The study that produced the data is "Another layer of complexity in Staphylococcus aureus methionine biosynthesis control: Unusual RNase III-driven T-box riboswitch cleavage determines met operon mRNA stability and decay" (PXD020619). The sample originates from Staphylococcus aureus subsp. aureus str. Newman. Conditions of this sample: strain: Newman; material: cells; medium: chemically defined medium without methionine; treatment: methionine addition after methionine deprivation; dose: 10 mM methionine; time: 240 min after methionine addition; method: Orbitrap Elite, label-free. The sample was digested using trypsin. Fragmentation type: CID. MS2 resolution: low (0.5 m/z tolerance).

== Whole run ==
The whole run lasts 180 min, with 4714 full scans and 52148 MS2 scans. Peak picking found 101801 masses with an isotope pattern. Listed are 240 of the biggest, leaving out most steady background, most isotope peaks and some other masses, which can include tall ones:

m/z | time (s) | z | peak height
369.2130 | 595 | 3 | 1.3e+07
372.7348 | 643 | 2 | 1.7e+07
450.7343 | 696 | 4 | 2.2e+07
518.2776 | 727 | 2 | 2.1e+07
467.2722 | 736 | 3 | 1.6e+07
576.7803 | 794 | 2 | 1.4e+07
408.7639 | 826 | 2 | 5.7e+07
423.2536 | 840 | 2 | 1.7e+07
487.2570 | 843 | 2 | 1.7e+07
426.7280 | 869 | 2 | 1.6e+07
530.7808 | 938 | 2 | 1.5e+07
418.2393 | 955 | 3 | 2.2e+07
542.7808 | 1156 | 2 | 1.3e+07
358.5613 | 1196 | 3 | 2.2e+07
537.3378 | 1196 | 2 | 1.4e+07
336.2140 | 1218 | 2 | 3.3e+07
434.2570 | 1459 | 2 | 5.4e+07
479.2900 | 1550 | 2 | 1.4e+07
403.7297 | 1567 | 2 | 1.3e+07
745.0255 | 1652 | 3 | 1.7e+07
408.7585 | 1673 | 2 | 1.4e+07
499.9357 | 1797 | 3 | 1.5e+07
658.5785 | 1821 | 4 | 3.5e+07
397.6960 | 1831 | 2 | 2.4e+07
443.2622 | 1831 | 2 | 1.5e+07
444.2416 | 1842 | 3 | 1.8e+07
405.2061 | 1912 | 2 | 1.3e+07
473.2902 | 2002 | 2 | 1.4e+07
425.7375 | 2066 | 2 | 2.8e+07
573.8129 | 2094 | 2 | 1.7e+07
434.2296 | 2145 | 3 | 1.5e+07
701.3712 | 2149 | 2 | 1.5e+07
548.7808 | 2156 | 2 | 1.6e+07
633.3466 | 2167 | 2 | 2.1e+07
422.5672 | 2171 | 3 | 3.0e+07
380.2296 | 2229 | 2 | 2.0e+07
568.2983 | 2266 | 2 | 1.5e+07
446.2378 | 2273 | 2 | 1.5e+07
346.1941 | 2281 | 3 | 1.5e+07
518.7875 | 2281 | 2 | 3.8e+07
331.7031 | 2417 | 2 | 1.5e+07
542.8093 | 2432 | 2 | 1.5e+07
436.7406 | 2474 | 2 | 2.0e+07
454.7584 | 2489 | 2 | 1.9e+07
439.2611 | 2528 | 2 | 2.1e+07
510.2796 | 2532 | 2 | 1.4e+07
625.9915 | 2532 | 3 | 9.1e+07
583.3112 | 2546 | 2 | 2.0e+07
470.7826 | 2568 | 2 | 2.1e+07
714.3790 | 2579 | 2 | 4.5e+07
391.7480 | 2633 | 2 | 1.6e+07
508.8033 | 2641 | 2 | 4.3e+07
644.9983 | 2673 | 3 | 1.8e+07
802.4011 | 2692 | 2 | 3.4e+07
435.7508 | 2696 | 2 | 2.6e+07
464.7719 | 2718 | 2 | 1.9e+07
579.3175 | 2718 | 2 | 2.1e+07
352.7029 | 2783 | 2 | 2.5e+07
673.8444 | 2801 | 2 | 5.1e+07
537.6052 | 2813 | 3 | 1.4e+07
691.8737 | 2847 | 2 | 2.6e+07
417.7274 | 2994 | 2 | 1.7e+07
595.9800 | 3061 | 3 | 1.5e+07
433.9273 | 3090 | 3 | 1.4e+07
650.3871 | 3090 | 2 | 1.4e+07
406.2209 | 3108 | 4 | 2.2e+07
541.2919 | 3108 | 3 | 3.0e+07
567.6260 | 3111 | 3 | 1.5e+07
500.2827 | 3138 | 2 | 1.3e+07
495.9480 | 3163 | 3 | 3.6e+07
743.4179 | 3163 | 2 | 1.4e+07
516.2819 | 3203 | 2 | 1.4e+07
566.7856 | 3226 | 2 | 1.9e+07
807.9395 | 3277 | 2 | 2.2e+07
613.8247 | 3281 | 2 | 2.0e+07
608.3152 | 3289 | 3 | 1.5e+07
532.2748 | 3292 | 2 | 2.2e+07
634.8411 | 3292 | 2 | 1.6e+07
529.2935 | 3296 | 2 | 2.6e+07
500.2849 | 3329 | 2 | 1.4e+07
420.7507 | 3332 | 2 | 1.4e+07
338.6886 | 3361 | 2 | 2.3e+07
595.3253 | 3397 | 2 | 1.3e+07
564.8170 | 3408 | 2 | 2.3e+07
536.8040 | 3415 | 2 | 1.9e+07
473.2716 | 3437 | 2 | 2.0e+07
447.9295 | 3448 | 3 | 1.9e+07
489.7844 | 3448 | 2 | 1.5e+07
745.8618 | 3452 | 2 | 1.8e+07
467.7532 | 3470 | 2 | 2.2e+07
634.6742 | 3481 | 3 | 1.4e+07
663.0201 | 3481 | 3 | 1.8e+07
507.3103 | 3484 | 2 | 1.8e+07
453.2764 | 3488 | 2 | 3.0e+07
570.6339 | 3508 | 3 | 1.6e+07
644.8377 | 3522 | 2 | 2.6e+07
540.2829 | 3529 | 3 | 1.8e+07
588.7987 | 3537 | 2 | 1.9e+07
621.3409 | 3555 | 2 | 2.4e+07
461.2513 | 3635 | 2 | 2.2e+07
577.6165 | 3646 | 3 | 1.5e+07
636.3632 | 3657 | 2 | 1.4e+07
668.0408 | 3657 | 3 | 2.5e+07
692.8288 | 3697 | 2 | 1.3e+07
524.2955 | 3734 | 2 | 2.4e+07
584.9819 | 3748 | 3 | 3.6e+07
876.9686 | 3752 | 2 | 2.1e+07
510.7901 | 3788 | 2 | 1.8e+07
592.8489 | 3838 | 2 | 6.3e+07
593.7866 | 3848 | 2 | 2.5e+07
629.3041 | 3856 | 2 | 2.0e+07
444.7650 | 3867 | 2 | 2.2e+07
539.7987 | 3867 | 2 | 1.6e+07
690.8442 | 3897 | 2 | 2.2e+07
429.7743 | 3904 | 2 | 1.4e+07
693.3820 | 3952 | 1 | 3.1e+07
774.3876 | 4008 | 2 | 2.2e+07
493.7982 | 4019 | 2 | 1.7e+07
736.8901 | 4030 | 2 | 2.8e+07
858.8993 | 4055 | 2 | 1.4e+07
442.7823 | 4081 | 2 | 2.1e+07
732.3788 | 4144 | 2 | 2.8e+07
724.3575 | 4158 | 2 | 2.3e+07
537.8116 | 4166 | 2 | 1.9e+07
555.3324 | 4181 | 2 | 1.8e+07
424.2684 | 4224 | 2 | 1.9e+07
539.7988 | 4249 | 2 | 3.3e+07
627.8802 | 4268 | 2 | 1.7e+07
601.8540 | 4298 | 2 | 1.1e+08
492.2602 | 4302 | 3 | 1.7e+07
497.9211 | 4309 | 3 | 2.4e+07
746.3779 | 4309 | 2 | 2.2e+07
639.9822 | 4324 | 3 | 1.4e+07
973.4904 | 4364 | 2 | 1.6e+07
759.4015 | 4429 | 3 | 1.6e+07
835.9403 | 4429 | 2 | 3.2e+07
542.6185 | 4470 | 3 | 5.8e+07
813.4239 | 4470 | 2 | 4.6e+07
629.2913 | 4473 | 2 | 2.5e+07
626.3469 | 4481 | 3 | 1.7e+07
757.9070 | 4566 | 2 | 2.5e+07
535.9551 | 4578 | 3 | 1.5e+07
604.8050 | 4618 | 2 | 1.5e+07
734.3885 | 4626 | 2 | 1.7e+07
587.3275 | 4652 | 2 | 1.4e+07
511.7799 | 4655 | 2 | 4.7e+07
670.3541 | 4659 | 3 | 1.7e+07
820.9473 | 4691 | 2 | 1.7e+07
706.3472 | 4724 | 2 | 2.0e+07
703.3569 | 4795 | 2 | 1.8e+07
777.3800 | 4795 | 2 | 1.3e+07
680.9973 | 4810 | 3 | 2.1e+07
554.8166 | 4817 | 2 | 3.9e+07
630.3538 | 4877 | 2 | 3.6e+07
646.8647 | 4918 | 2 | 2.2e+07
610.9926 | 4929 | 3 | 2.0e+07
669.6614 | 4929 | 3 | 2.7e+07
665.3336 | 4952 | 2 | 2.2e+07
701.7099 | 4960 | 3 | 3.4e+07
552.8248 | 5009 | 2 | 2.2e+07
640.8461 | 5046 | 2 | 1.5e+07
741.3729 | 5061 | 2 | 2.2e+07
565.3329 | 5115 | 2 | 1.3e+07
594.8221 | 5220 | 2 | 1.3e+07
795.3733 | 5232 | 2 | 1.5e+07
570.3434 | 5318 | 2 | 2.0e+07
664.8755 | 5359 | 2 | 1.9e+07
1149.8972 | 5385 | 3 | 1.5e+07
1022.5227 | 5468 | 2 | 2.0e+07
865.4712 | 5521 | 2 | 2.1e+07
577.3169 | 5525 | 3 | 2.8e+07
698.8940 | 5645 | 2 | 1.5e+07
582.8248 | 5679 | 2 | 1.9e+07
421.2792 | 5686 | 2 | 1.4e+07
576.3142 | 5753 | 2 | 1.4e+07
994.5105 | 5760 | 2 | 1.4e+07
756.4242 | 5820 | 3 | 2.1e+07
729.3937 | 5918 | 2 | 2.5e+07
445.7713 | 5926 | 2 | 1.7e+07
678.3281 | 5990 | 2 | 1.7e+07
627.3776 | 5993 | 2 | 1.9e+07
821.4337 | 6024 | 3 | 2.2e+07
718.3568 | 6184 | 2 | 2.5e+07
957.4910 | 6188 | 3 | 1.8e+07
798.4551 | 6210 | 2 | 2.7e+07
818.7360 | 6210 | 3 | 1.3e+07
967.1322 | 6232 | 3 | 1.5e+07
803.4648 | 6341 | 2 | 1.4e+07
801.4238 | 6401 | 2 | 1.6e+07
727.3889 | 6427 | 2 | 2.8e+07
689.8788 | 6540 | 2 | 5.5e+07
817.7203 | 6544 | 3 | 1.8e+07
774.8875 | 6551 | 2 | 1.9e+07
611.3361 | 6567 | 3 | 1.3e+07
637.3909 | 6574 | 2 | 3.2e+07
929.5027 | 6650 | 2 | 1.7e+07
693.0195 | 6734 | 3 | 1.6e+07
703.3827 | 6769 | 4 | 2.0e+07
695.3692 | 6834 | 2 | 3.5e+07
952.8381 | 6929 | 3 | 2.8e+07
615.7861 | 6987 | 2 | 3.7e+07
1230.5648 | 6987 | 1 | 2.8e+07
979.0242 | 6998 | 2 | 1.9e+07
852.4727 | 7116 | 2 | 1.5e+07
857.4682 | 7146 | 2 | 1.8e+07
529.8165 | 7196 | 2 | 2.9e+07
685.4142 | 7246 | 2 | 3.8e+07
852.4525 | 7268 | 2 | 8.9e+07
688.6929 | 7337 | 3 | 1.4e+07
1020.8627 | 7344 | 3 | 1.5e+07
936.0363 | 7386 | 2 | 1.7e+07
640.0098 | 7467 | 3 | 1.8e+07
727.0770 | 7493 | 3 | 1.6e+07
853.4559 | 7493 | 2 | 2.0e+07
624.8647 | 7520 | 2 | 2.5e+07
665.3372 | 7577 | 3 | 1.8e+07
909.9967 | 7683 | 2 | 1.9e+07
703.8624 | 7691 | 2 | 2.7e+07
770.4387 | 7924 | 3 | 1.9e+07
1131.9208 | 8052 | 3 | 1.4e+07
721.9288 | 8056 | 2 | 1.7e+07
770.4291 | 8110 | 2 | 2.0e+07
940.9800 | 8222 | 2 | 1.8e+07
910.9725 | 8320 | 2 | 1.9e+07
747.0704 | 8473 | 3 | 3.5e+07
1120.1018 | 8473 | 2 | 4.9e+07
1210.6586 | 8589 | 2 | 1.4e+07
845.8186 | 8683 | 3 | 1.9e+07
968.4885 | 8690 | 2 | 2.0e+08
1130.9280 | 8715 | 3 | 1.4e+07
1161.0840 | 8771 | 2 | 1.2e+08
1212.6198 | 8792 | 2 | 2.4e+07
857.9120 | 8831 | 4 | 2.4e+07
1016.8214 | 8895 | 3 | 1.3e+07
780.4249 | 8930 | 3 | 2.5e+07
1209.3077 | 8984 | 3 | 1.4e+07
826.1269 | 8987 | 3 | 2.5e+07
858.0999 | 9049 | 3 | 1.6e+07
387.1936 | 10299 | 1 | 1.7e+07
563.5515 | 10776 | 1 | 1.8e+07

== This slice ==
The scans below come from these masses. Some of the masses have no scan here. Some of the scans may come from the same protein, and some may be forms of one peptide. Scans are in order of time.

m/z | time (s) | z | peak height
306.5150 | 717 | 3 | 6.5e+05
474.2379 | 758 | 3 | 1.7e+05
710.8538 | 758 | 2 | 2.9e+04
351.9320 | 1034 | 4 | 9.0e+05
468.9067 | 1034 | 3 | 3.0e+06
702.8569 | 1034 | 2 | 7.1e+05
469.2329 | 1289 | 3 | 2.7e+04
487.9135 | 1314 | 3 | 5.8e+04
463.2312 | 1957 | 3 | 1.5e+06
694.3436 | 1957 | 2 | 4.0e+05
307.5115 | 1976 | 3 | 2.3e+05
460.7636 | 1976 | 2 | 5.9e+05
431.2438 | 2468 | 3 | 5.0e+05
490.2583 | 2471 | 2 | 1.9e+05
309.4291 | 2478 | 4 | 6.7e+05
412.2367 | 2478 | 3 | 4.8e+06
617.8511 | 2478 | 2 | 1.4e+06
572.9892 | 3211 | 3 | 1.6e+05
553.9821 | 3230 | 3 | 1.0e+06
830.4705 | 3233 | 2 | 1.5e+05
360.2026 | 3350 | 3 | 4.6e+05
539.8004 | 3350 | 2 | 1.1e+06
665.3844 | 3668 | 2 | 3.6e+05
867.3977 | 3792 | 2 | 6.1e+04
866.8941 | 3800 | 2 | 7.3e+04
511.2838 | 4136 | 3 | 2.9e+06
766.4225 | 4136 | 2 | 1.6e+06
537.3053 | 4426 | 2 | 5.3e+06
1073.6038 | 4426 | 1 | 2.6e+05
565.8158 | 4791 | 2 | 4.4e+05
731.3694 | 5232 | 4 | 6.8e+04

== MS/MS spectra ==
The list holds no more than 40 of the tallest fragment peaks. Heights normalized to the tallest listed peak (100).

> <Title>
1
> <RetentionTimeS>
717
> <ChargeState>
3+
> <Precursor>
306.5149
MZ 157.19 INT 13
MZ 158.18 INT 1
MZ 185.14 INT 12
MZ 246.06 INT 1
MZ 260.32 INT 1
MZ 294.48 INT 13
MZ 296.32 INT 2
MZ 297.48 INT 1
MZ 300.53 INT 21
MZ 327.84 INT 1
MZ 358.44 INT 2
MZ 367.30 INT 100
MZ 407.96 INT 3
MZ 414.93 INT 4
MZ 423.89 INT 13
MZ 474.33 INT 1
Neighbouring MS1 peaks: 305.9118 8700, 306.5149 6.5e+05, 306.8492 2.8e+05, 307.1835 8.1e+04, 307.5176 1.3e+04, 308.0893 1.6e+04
Top candidate: ALSKEEIK
Estimated confidence: probable
Fragment assignments:
367.30: y6 2+
300.53: precursor-H2O 3+
423.89: y7 2+
157.19: a2
185.14: b2
414.93: y7-H2O 2+

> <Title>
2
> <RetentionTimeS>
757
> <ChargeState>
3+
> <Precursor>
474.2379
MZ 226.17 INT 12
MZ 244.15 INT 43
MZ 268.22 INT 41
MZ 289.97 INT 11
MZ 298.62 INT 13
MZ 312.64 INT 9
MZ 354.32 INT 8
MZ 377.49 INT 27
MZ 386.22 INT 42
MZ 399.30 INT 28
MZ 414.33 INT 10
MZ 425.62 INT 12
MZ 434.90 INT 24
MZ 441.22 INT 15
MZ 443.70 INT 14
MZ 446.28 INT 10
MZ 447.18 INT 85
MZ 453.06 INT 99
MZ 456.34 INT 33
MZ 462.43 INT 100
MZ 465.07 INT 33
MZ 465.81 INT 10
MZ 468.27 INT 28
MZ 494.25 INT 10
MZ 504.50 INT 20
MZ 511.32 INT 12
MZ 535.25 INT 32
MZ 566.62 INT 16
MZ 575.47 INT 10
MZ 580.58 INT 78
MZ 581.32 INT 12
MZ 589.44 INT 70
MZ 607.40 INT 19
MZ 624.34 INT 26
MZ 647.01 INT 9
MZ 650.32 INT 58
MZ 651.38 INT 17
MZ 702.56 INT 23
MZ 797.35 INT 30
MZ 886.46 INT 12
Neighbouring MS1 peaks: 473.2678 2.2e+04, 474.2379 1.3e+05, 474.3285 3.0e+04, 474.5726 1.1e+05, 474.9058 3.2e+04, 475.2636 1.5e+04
Top candidate: QREPLM[+15.9949]DGPHPK
Estimated confidence: secure
Fragment assignments:
589.44: b10 2+
650.32: y6
244.15: y2
386.22: a3 or b6 2+
268.22: y5 2+ or b2-NH3
535.25: y5
797.35: y7
468.27: precursor-H2O 3+
399.30: y7 2+
624.34: b5
434.90: b7-H2O 2+
504.50: y9 2+
607.40: b5-NH3
651.38: y6 isotope
443.70: b7 2+
226.17: y2-H2O
886.46: b7
511.32: b4
414.33: b3
494.25: b4-NH3
647.01: y11 2+
312.64: b5 2+

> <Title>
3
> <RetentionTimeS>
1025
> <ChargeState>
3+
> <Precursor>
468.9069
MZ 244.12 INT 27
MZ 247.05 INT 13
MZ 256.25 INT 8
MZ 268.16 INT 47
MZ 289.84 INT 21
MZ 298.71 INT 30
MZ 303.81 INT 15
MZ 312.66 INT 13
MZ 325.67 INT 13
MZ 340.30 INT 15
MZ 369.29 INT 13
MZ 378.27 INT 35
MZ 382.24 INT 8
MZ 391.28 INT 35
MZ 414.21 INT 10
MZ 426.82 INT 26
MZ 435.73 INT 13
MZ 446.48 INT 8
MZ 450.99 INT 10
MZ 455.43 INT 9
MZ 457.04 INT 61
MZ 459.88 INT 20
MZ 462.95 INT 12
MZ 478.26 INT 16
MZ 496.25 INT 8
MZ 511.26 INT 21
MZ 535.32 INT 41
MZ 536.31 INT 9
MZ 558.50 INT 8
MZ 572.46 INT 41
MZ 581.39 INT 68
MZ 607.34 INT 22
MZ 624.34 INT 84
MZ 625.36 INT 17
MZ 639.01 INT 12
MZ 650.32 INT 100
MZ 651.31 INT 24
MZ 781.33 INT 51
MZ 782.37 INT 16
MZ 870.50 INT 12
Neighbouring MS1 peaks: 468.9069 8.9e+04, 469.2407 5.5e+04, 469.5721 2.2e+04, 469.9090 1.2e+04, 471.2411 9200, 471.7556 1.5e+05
Against scan 2, the neutral mass is about 15.99 Da lighter. Shared peaks include scan 2's b3, b4, b5, b5 2+, y2, y5 and y6. Shifted by that mass, divided by the ion's charge: scan 2's b7 to 870.50, b7 2+ to 435.73, b10 2+ to 581.39, y7 to 781.33, y7 2+ to 391.28.
Top candidate: QREPLMDGPHPK
Estimated confidence: secure
Fragment assignments:
650.32: y6
624.34: b5
581.39: b10 2+
781.33: y7
268.16: y5 2+ or b2-NH3
535.32: y5
572.46: b10-H2O 2+
378.27: b6 2+
391.28: y7 2+
244.12: y2
651.31: y6 isotope
607.34: b5-NH3
511.26: b4
625.36: b5 isotope
478.26: y4
782.37: y7 isotope
312.66: b5 2+
369.29: b6-H2O 2+
325.67: y6 2+
435.73: b7 2+
870.50: b7
462.95: precursor-H2O 3+
639.01: y11 2+
414.21: b3
536.31: y5 isotope
455.43: b8-H2O 2+
256.25: b4 2+
382.24: y7-H2O 2+
496.25: y9 2+

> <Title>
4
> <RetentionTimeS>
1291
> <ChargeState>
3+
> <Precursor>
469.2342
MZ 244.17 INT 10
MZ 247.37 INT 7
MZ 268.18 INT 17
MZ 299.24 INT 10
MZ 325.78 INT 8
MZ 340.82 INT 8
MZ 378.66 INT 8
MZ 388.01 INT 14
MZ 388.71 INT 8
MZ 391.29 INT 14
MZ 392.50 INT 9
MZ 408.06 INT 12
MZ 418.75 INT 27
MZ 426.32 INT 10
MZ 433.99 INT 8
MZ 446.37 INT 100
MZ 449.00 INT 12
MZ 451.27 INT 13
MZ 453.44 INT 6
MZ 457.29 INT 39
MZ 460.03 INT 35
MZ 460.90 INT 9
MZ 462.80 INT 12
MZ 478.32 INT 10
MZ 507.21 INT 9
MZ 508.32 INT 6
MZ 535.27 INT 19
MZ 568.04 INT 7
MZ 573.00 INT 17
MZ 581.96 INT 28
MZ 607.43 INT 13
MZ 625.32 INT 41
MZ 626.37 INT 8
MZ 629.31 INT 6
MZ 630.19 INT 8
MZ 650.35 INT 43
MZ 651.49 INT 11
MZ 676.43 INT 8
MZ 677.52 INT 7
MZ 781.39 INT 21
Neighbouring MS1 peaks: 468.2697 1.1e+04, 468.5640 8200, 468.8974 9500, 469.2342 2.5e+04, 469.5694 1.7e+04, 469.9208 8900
Relative to scan 3, the neutral mass is about 0.98 Da heavier. Shared peaks include that scan's b6 2+, y2, y4, y5, y6, y6 2+, y7 and y7 2+.
Top candidate: Q[+0.9840]REPLMDGPHPK
Estimated confidence: probable
Fragment assignments:
650.35: y6
625.32: b5
581.96: b10 2+
781.39: y7
535.27: y5
268.18: b2-H2O or y5 2+
573.00: b10-H2O 2+
391.29: y7 2+
607.43: b5-H2O
651.49: y6 isotope
244.17: y2
478.32: y4
325.78: y6 2+
626.37: b5 isotope
378.66: b6 2+

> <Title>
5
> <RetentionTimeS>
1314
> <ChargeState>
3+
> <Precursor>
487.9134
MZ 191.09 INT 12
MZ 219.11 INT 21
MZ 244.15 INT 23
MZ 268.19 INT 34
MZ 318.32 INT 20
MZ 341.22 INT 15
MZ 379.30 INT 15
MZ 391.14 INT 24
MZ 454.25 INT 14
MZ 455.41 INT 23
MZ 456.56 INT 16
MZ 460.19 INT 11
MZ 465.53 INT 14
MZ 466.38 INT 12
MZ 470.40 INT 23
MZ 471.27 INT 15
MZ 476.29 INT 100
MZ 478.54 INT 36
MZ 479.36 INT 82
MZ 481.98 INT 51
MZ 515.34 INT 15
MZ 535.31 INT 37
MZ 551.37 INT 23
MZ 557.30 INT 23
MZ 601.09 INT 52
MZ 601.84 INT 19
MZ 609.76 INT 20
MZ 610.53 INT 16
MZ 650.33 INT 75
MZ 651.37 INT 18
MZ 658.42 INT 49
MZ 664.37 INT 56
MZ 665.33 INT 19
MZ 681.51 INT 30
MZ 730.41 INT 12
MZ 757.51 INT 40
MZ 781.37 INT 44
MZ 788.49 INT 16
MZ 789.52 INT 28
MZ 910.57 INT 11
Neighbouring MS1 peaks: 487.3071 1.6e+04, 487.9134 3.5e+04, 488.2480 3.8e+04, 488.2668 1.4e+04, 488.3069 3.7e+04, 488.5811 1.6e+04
Top candidate: [+57.0215]-QREPLMDGPHPK
Estimated confidence: uncertain
Other contenders: QRE[+57.0215]PLMDGPHPK (outside chance)
Localization is not certain.
Fragment assignments under the best match:
650.33: y6
664.37: b5-NH3
481.98: precursor-H2O 3+
658.42: b11 2+
781.37: y7
535.31: y5
268.19: y5 2+
681.51: b5
391.14: y7 2+
244.15: y2
455.41: b7-H2O 2+
609.76: b10 2+
665.33: b5-NH3 isotope
651.37: y6 isotope
341.22: b5 2+
454.25: b3-NH3
191.09: y3 2+
460.19: y4-H2O

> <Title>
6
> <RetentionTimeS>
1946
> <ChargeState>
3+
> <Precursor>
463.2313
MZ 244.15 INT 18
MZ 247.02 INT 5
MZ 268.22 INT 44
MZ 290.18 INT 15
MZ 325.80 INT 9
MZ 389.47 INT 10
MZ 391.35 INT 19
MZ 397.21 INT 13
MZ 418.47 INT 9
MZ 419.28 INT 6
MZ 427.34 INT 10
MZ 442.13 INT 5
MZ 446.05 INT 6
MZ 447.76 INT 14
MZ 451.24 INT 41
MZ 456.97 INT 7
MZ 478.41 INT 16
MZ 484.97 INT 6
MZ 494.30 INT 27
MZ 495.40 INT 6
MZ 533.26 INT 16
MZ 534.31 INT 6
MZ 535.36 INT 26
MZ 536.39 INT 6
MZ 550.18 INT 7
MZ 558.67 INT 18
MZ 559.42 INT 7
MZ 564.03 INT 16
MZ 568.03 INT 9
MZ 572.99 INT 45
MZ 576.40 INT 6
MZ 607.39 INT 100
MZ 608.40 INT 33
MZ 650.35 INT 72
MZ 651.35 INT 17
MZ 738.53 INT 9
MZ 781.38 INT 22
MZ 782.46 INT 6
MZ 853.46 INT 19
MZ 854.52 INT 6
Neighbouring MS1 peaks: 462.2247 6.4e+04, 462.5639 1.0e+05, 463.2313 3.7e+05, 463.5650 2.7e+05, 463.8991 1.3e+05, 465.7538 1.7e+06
Compared with scan 3, the neutral mass is about 17.03 Da lighter. The peaks in common include that scan's y2, y4, y5, y6, y6 2+, y7 and y7 2+. Moved by the same mass, divided by the ion's charge: scan 3's b3 to 397.21, b4 to 494.30, b5 to 607.39, b7 to 853.46, b7 2+ to 427.34.
Top candidate: [-17.0265]-QREPLMDGPHPK
Estimated confidence: secure
Fragment assignments:
607.39: b5
650.35: y6
572.99: b10 2+
268.22: b2
608.40: b5 isotope
494.30: b4
535.36: y5
781.38: y7
391.35: y7 2+
853.46: b7
244.15: y2
651.35: y6 isotope
478.41: y4
564.03: b10-H2O 2+
447.76: y8 2+
397.21: b3
427.34: b7 2+
325.80: y6 2+
738.53: b6
418.47: b7-H2O 2+
854.52: b7 isotope
782.46: y7 isotope
536.39: y5 isotope

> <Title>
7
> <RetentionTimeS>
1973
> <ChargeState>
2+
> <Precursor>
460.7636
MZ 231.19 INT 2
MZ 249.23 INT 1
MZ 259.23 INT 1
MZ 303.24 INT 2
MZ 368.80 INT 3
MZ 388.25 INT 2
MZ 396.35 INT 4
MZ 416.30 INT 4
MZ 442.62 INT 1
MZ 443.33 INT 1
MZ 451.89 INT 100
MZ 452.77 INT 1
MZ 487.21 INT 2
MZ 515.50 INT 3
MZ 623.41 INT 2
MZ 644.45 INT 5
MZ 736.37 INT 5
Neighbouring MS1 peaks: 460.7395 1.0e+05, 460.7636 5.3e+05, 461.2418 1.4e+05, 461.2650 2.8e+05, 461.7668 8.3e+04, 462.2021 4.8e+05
Top candidate: EFEVIKR
Estimated confidence: secure
Fragment assignments:
451.89: precursor-H2O 2+
644.45: y5
416.30: y3
396.35: y6 2+
515.50: y4
388.25: b3-H2O
303.24: y2
487.21: b4-H2O

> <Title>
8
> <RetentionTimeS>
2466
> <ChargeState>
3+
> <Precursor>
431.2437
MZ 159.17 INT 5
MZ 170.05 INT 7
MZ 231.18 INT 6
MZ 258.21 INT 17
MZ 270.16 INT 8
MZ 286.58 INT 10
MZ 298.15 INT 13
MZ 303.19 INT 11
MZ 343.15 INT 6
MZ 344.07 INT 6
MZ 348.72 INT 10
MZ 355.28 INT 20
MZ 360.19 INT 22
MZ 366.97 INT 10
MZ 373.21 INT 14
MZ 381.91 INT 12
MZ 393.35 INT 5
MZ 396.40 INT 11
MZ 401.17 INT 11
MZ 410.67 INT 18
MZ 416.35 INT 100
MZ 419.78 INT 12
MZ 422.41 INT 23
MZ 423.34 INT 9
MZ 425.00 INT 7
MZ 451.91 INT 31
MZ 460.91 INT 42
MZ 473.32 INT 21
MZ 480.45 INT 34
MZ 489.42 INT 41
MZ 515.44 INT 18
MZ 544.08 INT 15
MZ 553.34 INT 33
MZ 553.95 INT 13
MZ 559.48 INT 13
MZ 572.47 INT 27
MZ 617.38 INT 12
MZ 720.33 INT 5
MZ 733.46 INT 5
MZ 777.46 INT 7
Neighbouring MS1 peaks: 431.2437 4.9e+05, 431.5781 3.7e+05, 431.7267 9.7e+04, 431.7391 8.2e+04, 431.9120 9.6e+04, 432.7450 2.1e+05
Top candidate: WKEFEVIK[+57.0215]R
Estimated confidence: uncertain
Other contenders: WK[+57.0215]EFEVIKR (outside chance); WKE[+57.0215]FEVIKR (outside chance)
Localization is not certain.
Fragment assignments under the best match:
416.35: a3
489.42: y7 2+
480.45: y7-H2O 2+
553.34: y8 2+
572.47: y4
360.19: y2
473.32: y3
410.67: b6 2+
559.48: b8 2+
298.15: b2-NH3
401.17: b6-H2O 2+
286.58: y4 2+
425.00: y6 2+
720.33: b5

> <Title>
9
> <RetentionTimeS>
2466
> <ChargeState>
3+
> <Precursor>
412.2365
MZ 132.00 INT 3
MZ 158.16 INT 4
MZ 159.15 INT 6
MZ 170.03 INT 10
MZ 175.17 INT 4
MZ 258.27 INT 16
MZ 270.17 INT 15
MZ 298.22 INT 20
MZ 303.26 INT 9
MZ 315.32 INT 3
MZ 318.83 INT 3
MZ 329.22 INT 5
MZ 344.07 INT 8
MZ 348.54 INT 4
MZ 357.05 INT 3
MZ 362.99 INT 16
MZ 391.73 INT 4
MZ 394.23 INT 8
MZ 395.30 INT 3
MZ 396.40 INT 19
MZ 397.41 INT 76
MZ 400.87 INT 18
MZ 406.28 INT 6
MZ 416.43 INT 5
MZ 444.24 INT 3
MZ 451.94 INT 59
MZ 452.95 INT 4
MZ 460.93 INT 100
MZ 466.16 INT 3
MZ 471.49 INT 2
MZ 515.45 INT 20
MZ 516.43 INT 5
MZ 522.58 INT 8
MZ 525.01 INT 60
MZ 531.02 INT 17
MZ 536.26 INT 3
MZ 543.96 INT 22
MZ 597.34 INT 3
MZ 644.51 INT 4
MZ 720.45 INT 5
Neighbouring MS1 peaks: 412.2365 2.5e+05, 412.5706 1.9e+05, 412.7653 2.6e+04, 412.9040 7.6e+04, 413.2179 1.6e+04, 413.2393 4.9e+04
Relative to scan 7, the neutral mass is about 314.18 Da heavier. The peaks in common include scan 7's y2, y3, y4, y5 and y6 2+.
Top candidate: WKEFEVIKR
Estimated confidence: secure
Fragment assignments:
460.93: y7 2+
525.01: y8 2+
451.94: y7-H2O 2+
515.45: y4
298.22: b2-NH3
396.40: y6 2+
531.02: b8 2+
258.27: y4 2+
303.26: y2
416.43: y3
516.43: y4 isotope
720.45: b5
175.17: y1
644.51: y5
315.32: b2
444.24: b3

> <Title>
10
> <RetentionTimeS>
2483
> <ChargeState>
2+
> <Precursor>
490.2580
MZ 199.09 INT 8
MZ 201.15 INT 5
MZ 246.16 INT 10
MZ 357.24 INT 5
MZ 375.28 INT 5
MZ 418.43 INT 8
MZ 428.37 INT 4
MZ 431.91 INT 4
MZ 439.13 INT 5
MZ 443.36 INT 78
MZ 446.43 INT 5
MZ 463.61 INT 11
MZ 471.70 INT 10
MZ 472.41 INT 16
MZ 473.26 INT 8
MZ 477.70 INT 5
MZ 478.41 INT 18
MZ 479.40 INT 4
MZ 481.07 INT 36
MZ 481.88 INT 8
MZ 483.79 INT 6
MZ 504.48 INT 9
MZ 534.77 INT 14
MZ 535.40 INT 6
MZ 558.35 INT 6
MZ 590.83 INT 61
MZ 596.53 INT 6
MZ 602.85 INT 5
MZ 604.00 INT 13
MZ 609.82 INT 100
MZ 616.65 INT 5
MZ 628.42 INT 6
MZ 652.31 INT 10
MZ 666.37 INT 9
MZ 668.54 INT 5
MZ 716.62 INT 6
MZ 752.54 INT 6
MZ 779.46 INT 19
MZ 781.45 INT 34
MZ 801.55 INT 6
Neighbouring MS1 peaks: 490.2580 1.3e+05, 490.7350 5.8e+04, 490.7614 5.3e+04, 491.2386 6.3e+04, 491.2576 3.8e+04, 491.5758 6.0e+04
Top candidate: VVESFK[+57.0215]DV
Estimated confidence: outside chance
Other contenders: AELMLSTSK (outside chance); VVESFKD[+57.0215]V (outside chance)
Fragment assignments under the best match:
481.07: precursor-H2O 2+
781.45: y6
652.31: y5
418.43: y3
199.09: b2

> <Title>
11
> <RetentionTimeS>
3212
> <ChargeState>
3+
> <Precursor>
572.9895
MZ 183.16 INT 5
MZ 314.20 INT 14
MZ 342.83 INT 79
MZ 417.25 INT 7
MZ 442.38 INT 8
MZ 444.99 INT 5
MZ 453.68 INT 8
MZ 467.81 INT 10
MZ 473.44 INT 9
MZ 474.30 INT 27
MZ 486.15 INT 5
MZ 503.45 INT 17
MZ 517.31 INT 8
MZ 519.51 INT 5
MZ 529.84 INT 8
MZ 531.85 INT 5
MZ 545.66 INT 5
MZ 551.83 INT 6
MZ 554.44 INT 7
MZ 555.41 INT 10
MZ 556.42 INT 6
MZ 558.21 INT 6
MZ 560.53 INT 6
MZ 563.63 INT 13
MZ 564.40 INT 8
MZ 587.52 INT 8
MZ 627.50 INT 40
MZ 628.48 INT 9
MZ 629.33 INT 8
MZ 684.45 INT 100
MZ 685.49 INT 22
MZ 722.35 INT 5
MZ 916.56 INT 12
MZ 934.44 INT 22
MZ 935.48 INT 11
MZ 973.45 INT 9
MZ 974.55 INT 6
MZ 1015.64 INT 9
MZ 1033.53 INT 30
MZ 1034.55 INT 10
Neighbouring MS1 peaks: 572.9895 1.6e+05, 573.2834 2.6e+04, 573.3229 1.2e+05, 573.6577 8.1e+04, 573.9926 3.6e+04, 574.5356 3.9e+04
Top candidate: EGYLEKDVVPIAAK[+57.0215]K
Estimated confidence: outside chance
Fragment assignments:
684.45: y6
342.83: y6 2+
627.50: y11 2+
1033.53: b9
474.30: y4
934.44: b8
685.49: y6 isotope
314.20: y2-H2O
563.63: y10 2+
935.48: b8 isotope
1034.55: b9 isotope
467.81: b8 2+
517.31: b9 2+
587.52: y5
554.44: y10-H2O 2+

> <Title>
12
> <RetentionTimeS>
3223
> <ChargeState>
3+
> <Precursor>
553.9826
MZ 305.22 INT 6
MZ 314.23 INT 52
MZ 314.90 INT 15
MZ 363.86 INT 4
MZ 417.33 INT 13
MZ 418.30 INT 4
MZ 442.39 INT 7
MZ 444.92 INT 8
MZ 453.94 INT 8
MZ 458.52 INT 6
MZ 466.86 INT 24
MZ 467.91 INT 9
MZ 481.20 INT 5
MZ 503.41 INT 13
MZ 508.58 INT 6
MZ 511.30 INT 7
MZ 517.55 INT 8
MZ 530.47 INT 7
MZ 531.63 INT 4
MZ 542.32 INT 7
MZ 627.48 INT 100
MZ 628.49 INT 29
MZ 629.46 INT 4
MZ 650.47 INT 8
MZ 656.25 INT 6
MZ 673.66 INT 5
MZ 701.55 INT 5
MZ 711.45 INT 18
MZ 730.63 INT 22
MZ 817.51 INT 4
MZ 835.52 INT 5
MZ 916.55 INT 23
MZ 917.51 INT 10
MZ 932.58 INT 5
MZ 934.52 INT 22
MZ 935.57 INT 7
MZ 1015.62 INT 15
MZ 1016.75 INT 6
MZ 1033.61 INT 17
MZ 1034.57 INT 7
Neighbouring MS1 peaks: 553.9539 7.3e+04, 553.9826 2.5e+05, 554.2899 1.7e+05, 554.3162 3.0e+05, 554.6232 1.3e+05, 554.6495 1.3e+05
Top candidate: EGYLEKDVVPIAAKK
Estimated confidence: probable
Fragment assignments:
627.48: y6
314.23: y6 2+ or y9 3+
628.49: y6 isotope
916.55: b8-H2O
934.52: b8
1033.61: b9
1015.62: b9-H2O
417.33: y4
917.51: b8-H2O isotope
517.55: b9 2+
935.57: b8 isotope
530.47: y5
1034.57: b9 isotope
656.25: y12 2+
1016.75: b9-H2O isotope
835.52: b7
363.86: y7 2+
817.51: b7-H2O

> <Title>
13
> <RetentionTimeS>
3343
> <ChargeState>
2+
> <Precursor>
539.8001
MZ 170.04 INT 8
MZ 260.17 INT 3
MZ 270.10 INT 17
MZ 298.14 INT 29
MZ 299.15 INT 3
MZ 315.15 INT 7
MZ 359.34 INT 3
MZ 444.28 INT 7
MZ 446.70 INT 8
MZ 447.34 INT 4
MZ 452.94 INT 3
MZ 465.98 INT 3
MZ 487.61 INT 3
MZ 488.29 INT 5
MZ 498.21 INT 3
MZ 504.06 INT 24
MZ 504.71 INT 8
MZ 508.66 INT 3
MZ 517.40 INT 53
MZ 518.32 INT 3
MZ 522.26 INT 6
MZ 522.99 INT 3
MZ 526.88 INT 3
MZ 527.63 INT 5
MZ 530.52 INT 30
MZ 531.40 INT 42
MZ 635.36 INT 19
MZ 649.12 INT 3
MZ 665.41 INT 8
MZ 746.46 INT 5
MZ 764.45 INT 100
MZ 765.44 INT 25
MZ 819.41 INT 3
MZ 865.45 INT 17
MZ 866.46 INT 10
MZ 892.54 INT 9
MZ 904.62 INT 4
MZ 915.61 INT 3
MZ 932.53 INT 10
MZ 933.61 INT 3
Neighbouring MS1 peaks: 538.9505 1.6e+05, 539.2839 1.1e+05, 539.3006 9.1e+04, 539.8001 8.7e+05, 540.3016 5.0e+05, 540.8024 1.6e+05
Relative to scan 9, this peptide measures about 156.10 Da lighter. The peaks in common include that scan's b2 and b3. Shifted by that mass, divided by the ion's charge: that scan's y3 to 260.17 (y2 here), y4 to 359.34 (y3 here), y5 to 488.29 (y4 here), y8 2+ to 446.70 (y7 2+ here).
Top candidate: WKEFEVIK
Estimated confidence: secure
Fragment assignments:
764.45: y6
530.52: precursor-H2O 2+
298.14: b2-NH3
765.44: y6 isotope
635.36: y5
932.53: b7
892.54: y7
446.70: y7 2+
444.28: b3
315.15: b2
746.46: y6-H2O
488.29: y4
819.41: b6
359.34: y3
933.61: b7 isotope
260.17: y2
915.61: b7-NH3

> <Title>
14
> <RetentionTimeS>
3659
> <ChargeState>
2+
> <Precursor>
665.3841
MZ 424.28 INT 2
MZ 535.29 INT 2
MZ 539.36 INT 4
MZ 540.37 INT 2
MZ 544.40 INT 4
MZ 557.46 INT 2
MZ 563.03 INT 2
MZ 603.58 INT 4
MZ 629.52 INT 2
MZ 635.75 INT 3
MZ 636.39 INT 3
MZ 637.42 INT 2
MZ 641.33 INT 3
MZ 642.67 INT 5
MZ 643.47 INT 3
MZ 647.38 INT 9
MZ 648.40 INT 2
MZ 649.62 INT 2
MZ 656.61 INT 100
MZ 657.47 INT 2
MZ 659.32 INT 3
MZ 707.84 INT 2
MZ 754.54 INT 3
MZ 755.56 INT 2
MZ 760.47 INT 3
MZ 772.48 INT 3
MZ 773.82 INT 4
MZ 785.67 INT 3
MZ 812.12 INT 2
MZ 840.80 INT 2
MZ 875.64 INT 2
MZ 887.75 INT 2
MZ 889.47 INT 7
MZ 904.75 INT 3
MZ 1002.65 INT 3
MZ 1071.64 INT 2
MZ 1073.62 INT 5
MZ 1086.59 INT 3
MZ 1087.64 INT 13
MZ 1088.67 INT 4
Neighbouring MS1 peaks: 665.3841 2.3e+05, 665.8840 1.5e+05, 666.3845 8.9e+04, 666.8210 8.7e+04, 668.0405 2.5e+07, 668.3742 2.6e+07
Top candidate: QKAIEIANAMLK
Estimated confidence: secure
Fragment assignments:
656.61: precursor-H2O 2+
647.38: y6
889.47: y8
1073.62: y10
760.47: y7
1002.65: y9
754.54: b7
424.28: b4-NH3
648.40: y6 isotope

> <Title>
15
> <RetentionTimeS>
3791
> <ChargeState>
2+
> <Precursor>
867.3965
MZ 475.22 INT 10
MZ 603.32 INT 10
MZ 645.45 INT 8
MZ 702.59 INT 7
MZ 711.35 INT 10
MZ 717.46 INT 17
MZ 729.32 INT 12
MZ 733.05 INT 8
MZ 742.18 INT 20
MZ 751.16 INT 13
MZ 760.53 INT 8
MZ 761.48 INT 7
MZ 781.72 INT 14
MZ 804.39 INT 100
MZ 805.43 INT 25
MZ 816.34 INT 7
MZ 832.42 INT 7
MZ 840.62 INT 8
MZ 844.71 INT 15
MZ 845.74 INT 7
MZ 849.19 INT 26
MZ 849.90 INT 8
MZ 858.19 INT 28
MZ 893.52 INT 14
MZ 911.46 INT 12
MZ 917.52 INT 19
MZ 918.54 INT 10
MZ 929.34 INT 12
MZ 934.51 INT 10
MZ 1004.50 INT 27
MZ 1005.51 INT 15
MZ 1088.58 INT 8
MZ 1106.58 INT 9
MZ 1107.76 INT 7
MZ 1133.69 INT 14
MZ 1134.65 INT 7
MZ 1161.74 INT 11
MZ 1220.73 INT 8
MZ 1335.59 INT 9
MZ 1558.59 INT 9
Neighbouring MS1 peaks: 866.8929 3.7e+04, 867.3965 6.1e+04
Top candidate: SYFDSESISNQSGGVR with an M+1 precursor
Estimated confidence: secure
Fragment assignments:
804.39: y8
858.19: precursor-H2O 2+
1004.50: y10
805.43: y8 isotope
742.18: y14 2+
917.52: y9
717.46: y7
1005.51: y10 isotope
1133.69: y11
929.34: b8
911.46: b8-H2O
729.32: b6
918.54: y9 isotope
711.35: b6-H2O
603.32: y6
475.22: y5
1558.59: b15
1335.59: y13
733.05: y14-H2O 2+
1220.73: y12
816.34: b7
1134.65: y11 isotope

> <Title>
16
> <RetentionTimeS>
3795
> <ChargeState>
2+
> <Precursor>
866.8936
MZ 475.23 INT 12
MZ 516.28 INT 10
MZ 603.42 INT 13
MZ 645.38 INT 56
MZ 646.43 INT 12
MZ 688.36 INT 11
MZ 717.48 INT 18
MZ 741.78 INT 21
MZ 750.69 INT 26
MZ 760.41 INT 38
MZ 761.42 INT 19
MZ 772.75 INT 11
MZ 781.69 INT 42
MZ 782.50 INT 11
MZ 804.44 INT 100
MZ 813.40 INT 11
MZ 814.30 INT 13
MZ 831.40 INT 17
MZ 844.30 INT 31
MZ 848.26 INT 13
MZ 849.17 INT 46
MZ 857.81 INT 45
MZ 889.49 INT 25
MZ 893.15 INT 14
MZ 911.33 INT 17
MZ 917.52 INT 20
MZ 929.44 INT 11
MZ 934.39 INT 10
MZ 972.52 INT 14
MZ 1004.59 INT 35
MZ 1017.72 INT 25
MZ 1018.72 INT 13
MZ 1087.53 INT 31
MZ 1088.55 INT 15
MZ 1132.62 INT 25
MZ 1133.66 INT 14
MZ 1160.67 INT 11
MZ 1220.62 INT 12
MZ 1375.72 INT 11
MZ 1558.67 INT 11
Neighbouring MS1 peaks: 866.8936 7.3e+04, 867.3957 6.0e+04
Top candidate: SYFDSESISNQSGGVR
Estimated confidence: secure
Fragment assignments:
804.44: y8
857.81: precursor-H2O 2+
1004.59: y10
917.52: y9
717.48: y7
1133.66: y11
603.42: y6
1220.62: y12
475.23: y5
1558.67: b15
929.44: b8

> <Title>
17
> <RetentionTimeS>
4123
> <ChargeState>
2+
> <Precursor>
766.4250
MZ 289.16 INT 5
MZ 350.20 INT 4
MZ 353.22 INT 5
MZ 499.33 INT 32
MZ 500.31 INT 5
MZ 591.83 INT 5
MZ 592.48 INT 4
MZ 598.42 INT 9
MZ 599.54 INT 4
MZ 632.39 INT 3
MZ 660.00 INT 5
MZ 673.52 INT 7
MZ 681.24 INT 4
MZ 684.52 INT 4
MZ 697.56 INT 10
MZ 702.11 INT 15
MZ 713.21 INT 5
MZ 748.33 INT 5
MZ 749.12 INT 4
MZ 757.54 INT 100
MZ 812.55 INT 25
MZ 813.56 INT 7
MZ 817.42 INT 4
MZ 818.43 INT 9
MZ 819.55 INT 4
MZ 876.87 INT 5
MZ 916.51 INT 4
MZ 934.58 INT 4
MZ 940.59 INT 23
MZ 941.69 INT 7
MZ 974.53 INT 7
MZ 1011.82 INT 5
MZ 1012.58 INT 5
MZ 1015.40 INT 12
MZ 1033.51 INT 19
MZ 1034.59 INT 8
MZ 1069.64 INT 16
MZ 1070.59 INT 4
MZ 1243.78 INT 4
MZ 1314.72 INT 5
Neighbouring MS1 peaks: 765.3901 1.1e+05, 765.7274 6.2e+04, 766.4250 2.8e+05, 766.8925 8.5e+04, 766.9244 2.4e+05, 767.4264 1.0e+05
Against scan 12, the neutral mass is about 128.09 Da lighter. Recurring here: scan 12's b8 and b9. Shifted by that mass, divided by the ion's charge: that scan's y4 to 289.16 (y3 here), y6 to 499.33 (y5 here), y12 2+ to 591.83 (y11 2+ here).
Top candidate: EGYLEKDVVPIAAK
Estimated confidence: secure
Fragment assignments:
757.54: precursor-H2O 2+
499.33: y5
812.55: y8
940.59: y9
1033.51: b9
1069.64: y10
702.11: y13 2+
1015.40: b9-H2O
697.56: y7
818.43: b7-NH3
598.42: y6
1034.59: b9 isotope
813.56: y8 isotope
673.52: y12 2+
941.69: y9 isotope
289.16: y3
1314.72: b12
591.83: y11 2+
500.31: y5 isotope
350.20: b3
934.58: b8
817.42: b7-H2O
819.55: b7-NH3 isotope
1070.59: y10 isotope
1243.78: b11
916.51: b8-H2O
599.54: y6 isotope

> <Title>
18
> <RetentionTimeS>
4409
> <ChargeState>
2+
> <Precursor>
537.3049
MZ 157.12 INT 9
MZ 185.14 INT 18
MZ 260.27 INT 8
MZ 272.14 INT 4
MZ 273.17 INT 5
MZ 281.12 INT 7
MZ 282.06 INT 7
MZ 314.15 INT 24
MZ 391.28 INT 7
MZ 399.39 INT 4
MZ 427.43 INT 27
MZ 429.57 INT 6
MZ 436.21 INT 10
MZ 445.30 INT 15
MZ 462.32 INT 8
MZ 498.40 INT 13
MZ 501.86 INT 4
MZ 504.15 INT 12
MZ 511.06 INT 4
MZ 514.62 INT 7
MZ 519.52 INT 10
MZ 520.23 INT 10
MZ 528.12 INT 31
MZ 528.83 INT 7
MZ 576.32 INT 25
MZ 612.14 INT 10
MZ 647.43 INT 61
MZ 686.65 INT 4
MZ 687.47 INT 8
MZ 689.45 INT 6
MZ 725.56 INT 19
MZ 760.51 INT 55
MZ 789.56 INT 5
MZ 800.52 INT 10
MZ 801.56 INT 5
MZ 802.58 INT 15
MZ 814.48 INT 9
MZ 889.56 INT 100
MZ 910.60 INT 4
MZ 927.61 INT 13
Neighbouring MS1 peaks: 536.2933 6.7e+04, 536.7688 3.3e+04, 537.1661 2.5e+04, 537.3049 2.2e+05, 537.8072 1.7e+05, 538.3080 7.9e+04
Relative to scan 14, this peptide measures about 256.16 Da lighter. Shared peaks include scan 14's y6, y7 and y8. Moved by the same mass: that scan's b7 to 498.40 (b5 here).
Top candidate: AIEIANAMLK
Estimated confidence: secure
Fragment assignments:
889.56: y8
647.43: y6
760.51: y7
528.12: precursor-H2O 2+
427.43: b4
576.32: y5
314.15: b3
185.14: b2
445.30: y4-NH3 or y8 2+
498.40: b5
927.61: b9
157.12: a2
814.48: b8
260.27: y2
462.32: y4
391.28: y3
910.60: b9-NH3
399.39: a4
501.86: y9 2+

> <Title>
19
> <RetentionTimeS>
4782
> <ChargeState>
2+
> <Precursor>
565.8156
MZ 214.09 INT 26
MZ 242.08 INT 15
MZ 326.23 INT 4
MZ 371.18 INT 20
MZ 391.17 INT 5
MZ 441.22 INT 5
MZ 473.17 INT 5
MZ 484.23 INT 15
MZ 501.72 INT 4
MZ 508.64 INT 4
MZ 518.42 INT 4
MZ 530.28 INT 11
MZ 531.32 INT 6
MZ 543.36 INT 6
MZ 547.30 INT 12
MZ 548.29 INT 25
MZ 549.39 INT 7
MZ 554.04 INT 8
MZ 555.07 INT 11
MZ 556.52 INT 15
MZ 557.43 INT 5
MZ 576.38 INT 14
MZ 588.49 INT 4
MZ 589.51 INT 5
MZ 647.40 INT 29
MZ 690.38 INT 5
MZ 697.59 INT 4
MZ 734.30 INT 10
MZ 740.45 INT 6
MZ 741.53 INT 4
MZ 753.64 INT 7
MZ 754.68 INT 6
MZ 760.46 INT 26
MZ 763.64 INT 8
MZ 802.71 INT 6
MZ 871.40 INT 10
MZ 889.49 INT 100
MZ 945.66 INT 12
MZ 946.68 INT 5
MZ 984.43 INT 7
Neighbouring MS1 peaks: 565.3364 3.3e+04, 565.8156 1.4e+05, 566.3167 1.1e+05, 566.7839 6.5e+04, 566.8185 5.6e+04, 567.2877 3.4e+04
Compared with scan 18, the neutral mass is about 57.02 Da heavier. The peaks in common include that scan's y3, y5, y6, y7, y8 and y9 2+. Shifted by that mass: that scan's b2 to 242.08, b3 to 371.18, b4 to 484.23, b5 to 555.07, b8 to 871.40.
Top candidate: [+57.0215]-AIEIANAMLK
Estimated confidence: favoured
Fragment assignments:
889.49: y8
647.40: y6
214.09: a2
760.46: y7
371.18: b3
484.23: b4
242.08: b2
576.38: y5
555.07: b5
871.40: b8
740.45: b7
391.17: y3
501.72: y9 2+

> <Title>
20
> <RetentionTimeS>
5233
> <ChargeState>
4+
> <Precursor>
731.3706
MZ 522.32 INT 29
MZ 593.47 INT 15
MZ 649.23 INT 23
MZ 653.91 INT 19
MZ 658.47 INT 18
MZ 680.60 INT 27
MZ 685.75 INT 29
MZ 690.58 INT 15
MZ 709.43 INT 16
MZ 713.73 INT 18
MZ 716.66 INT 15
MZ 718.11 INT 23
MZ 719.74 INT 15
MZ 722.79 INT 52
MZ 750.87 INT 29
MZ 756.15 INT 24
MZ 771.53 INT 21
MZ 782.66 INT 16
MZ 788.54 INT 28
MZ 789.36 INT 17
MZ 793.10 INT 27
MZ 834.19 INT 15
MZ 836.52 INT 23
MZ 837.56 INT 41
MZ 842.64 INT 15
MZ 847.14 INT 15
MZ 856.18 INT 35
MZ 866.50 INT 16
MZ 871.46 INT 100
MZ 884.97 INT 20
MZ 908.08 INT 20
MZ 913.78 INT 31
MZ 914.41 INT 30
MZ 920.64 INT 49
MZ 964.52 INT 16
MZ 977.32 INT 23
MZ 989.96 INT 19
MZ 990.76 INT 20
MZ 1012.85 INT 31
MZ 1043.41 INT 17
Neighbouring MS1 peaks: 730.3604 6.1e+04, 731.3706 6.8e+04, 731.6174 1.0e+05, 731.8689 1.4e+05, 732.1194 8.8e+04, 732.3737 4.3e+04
Top candidate: ALSKEEIKALEEENFVQFHTATMEK
Estimated confidence: probable
Fragment assignments:
920.64: y15 2+
856.18: y14 2+
913.78: y23 3+
1012.85: y17 2+
793.10: b14 2+
977.32: y16 2+
771.53: b7
658.47: b6
964.52: y8
866.50: b15 2+

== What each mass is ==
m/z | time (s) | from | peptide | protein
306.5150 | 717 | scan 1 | ALSKEEIK | DUF2188 domain-containing protein (A0A0H3KIU5)
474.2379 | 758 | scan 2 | QREPLM[+15.9949]DGPHPK | DUF2188 domain-containing protein (A0A0H3KIU5)
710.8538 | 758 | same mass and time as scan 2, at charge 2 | QREPLM[+15.9949]DGPHPK | DUF2188 domain-containing protein (A0A0H3KIU5)
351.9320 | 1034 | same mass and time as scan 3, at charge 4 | QREPLMDGPHPK | DUF2188 domain-containing protein (A0A0H3KIU5)
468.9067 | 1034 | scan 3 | QREPLMDGPHPK | DUF2188 domain-containing protein (A0A0H3KIU5)
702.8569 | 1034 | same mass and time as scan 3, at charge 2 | QREPLMDGPHPK | DUF2188 domain-containing protein (A0A0H3KIU5)
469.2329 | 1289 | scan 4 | Q[+0.9840]REPLMDGPHPK | DUF2188 domain-containing protein (A0A0H3KIU5)
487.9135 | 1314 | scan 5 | [+57.0215]-QREPLMDGPHPK (only a guess) | DUF2188 domain-containing protein (A0A0H3KIU5), if the peptide is right
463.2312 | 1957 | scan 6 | [-17.0265]-QREPLMDGPHPK | DUF2188 domain-containing protein (A0A0H3KIU5)
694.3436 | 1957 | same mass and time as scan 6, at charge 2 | [-17.0265]-QREPLMDGPHPK | DUF2188 domain-containing protein (A0A0H3KIU5)
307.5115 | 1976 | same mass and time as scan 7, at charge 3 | EFEVIKR | DUF2188 domain-containing protein (A0A0H3KIU5)
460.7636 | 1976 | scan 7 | EFEVIKR | DUF2188 domain-containing protein (A0A0H3KIU5)
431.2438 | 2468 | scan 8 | WKEFEVIK[+57.0215]R (uncertain) | DUF2188 domain-containing protein (A0A0H3KIU5), if the peptide is right
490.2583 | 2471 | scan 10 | VVESFK[+57.0215]DV (only a guess) | DUF2188 domain-containing protein (A0A0H3KIU5), if the peptide is right
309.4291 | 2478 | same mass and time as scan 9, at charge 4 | WKEFEVIKR | DUF2188 domain-containing protein (A0A0H3KIU5)
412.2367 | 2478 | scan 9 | WKEFEVIKR | DUF2188 domain-containing protein (A0A0H3KIU5)
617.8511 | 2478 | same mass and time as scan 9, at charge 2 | WKEFEVIKR | DUF2188 domain-containing protein (A0A0H3KIU5)
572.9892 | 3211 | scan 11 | EGYLEKDVVPIAAK[+57.0215]K (only a guess) | DUF2188 domain-containing protein (A0A0H3KIU5), if the peptide is right
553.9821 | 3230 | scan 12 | EGYLEKDVVPIAAKK | DUF2188 domain-containing protein (A0A0H3KIU5)
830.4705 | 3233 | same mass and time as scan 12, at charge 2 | EGYLEKDVVPIAAKK | DUF2188 domain-containing protein (A0A0H3KIU5)
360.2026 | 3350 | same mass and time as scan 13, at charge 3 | WKEFEVIK | DUF2188 domain-containing protein (A0A0H3KIU5)
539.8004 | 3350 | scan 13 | WKEFEVIK | DUF2188 domain-containing protein (A0A0H3KIU5)
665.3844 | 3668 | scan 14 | QKAIEIANAMLK | DUF2188 domain-containing protein (A0A0H3KIU5)
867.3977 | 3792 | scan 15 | SYFDSESISNQSGGVR with an M+1 precursor | a variant or close relative of DUF2188 domain-containing protein (A0A0H3KIU5)
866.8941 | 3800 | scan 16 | SYFDSESISNQSGGVR | a variant or close relative of DUF2188 domain-containing protein (A0A0H3KIU5)
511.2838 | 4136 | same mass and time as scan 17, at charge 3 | EGYLEKDVVPIAAK | DUF2188 domain-containing protein (A0A0H3KIU5)
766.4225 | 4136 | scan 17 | EGYLEKDVVPIAAK | DUF2188 domain-containing protein (A0A0H3KIU5)
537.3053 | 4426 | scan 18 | AIEIANAMLK | DUF2188 domain-containing protein (A0A0H3KIU5)
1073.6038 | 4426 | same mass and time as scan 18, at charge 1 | AIEIANAMLK | DUF2188 domain-containing protein (A0A0H3KIU5)
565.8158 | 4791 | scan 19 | [+57.0215]-AIEIANAMLK (uncertain) | DUF2188 domain-containing protein (A0A0H3KIU5), if the peptide is right
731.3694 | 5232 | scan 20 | ALSKEEIKALEEENFVQFHTATMEK | DUF2188 domain-containing protein (A0A0H3KIU5)

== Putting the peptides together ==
- Scans 1, 2, 3, 4, 6, 7, 9, 12, 13, 14, 15, 16, 17, 18 and 20: 11 peptides of DUF2188 domain-containing protein (NWMN_2406, A0A0H3KIU5) or of its close relatives. Scans 5, 8, 10, 11 and 19 may belong here too.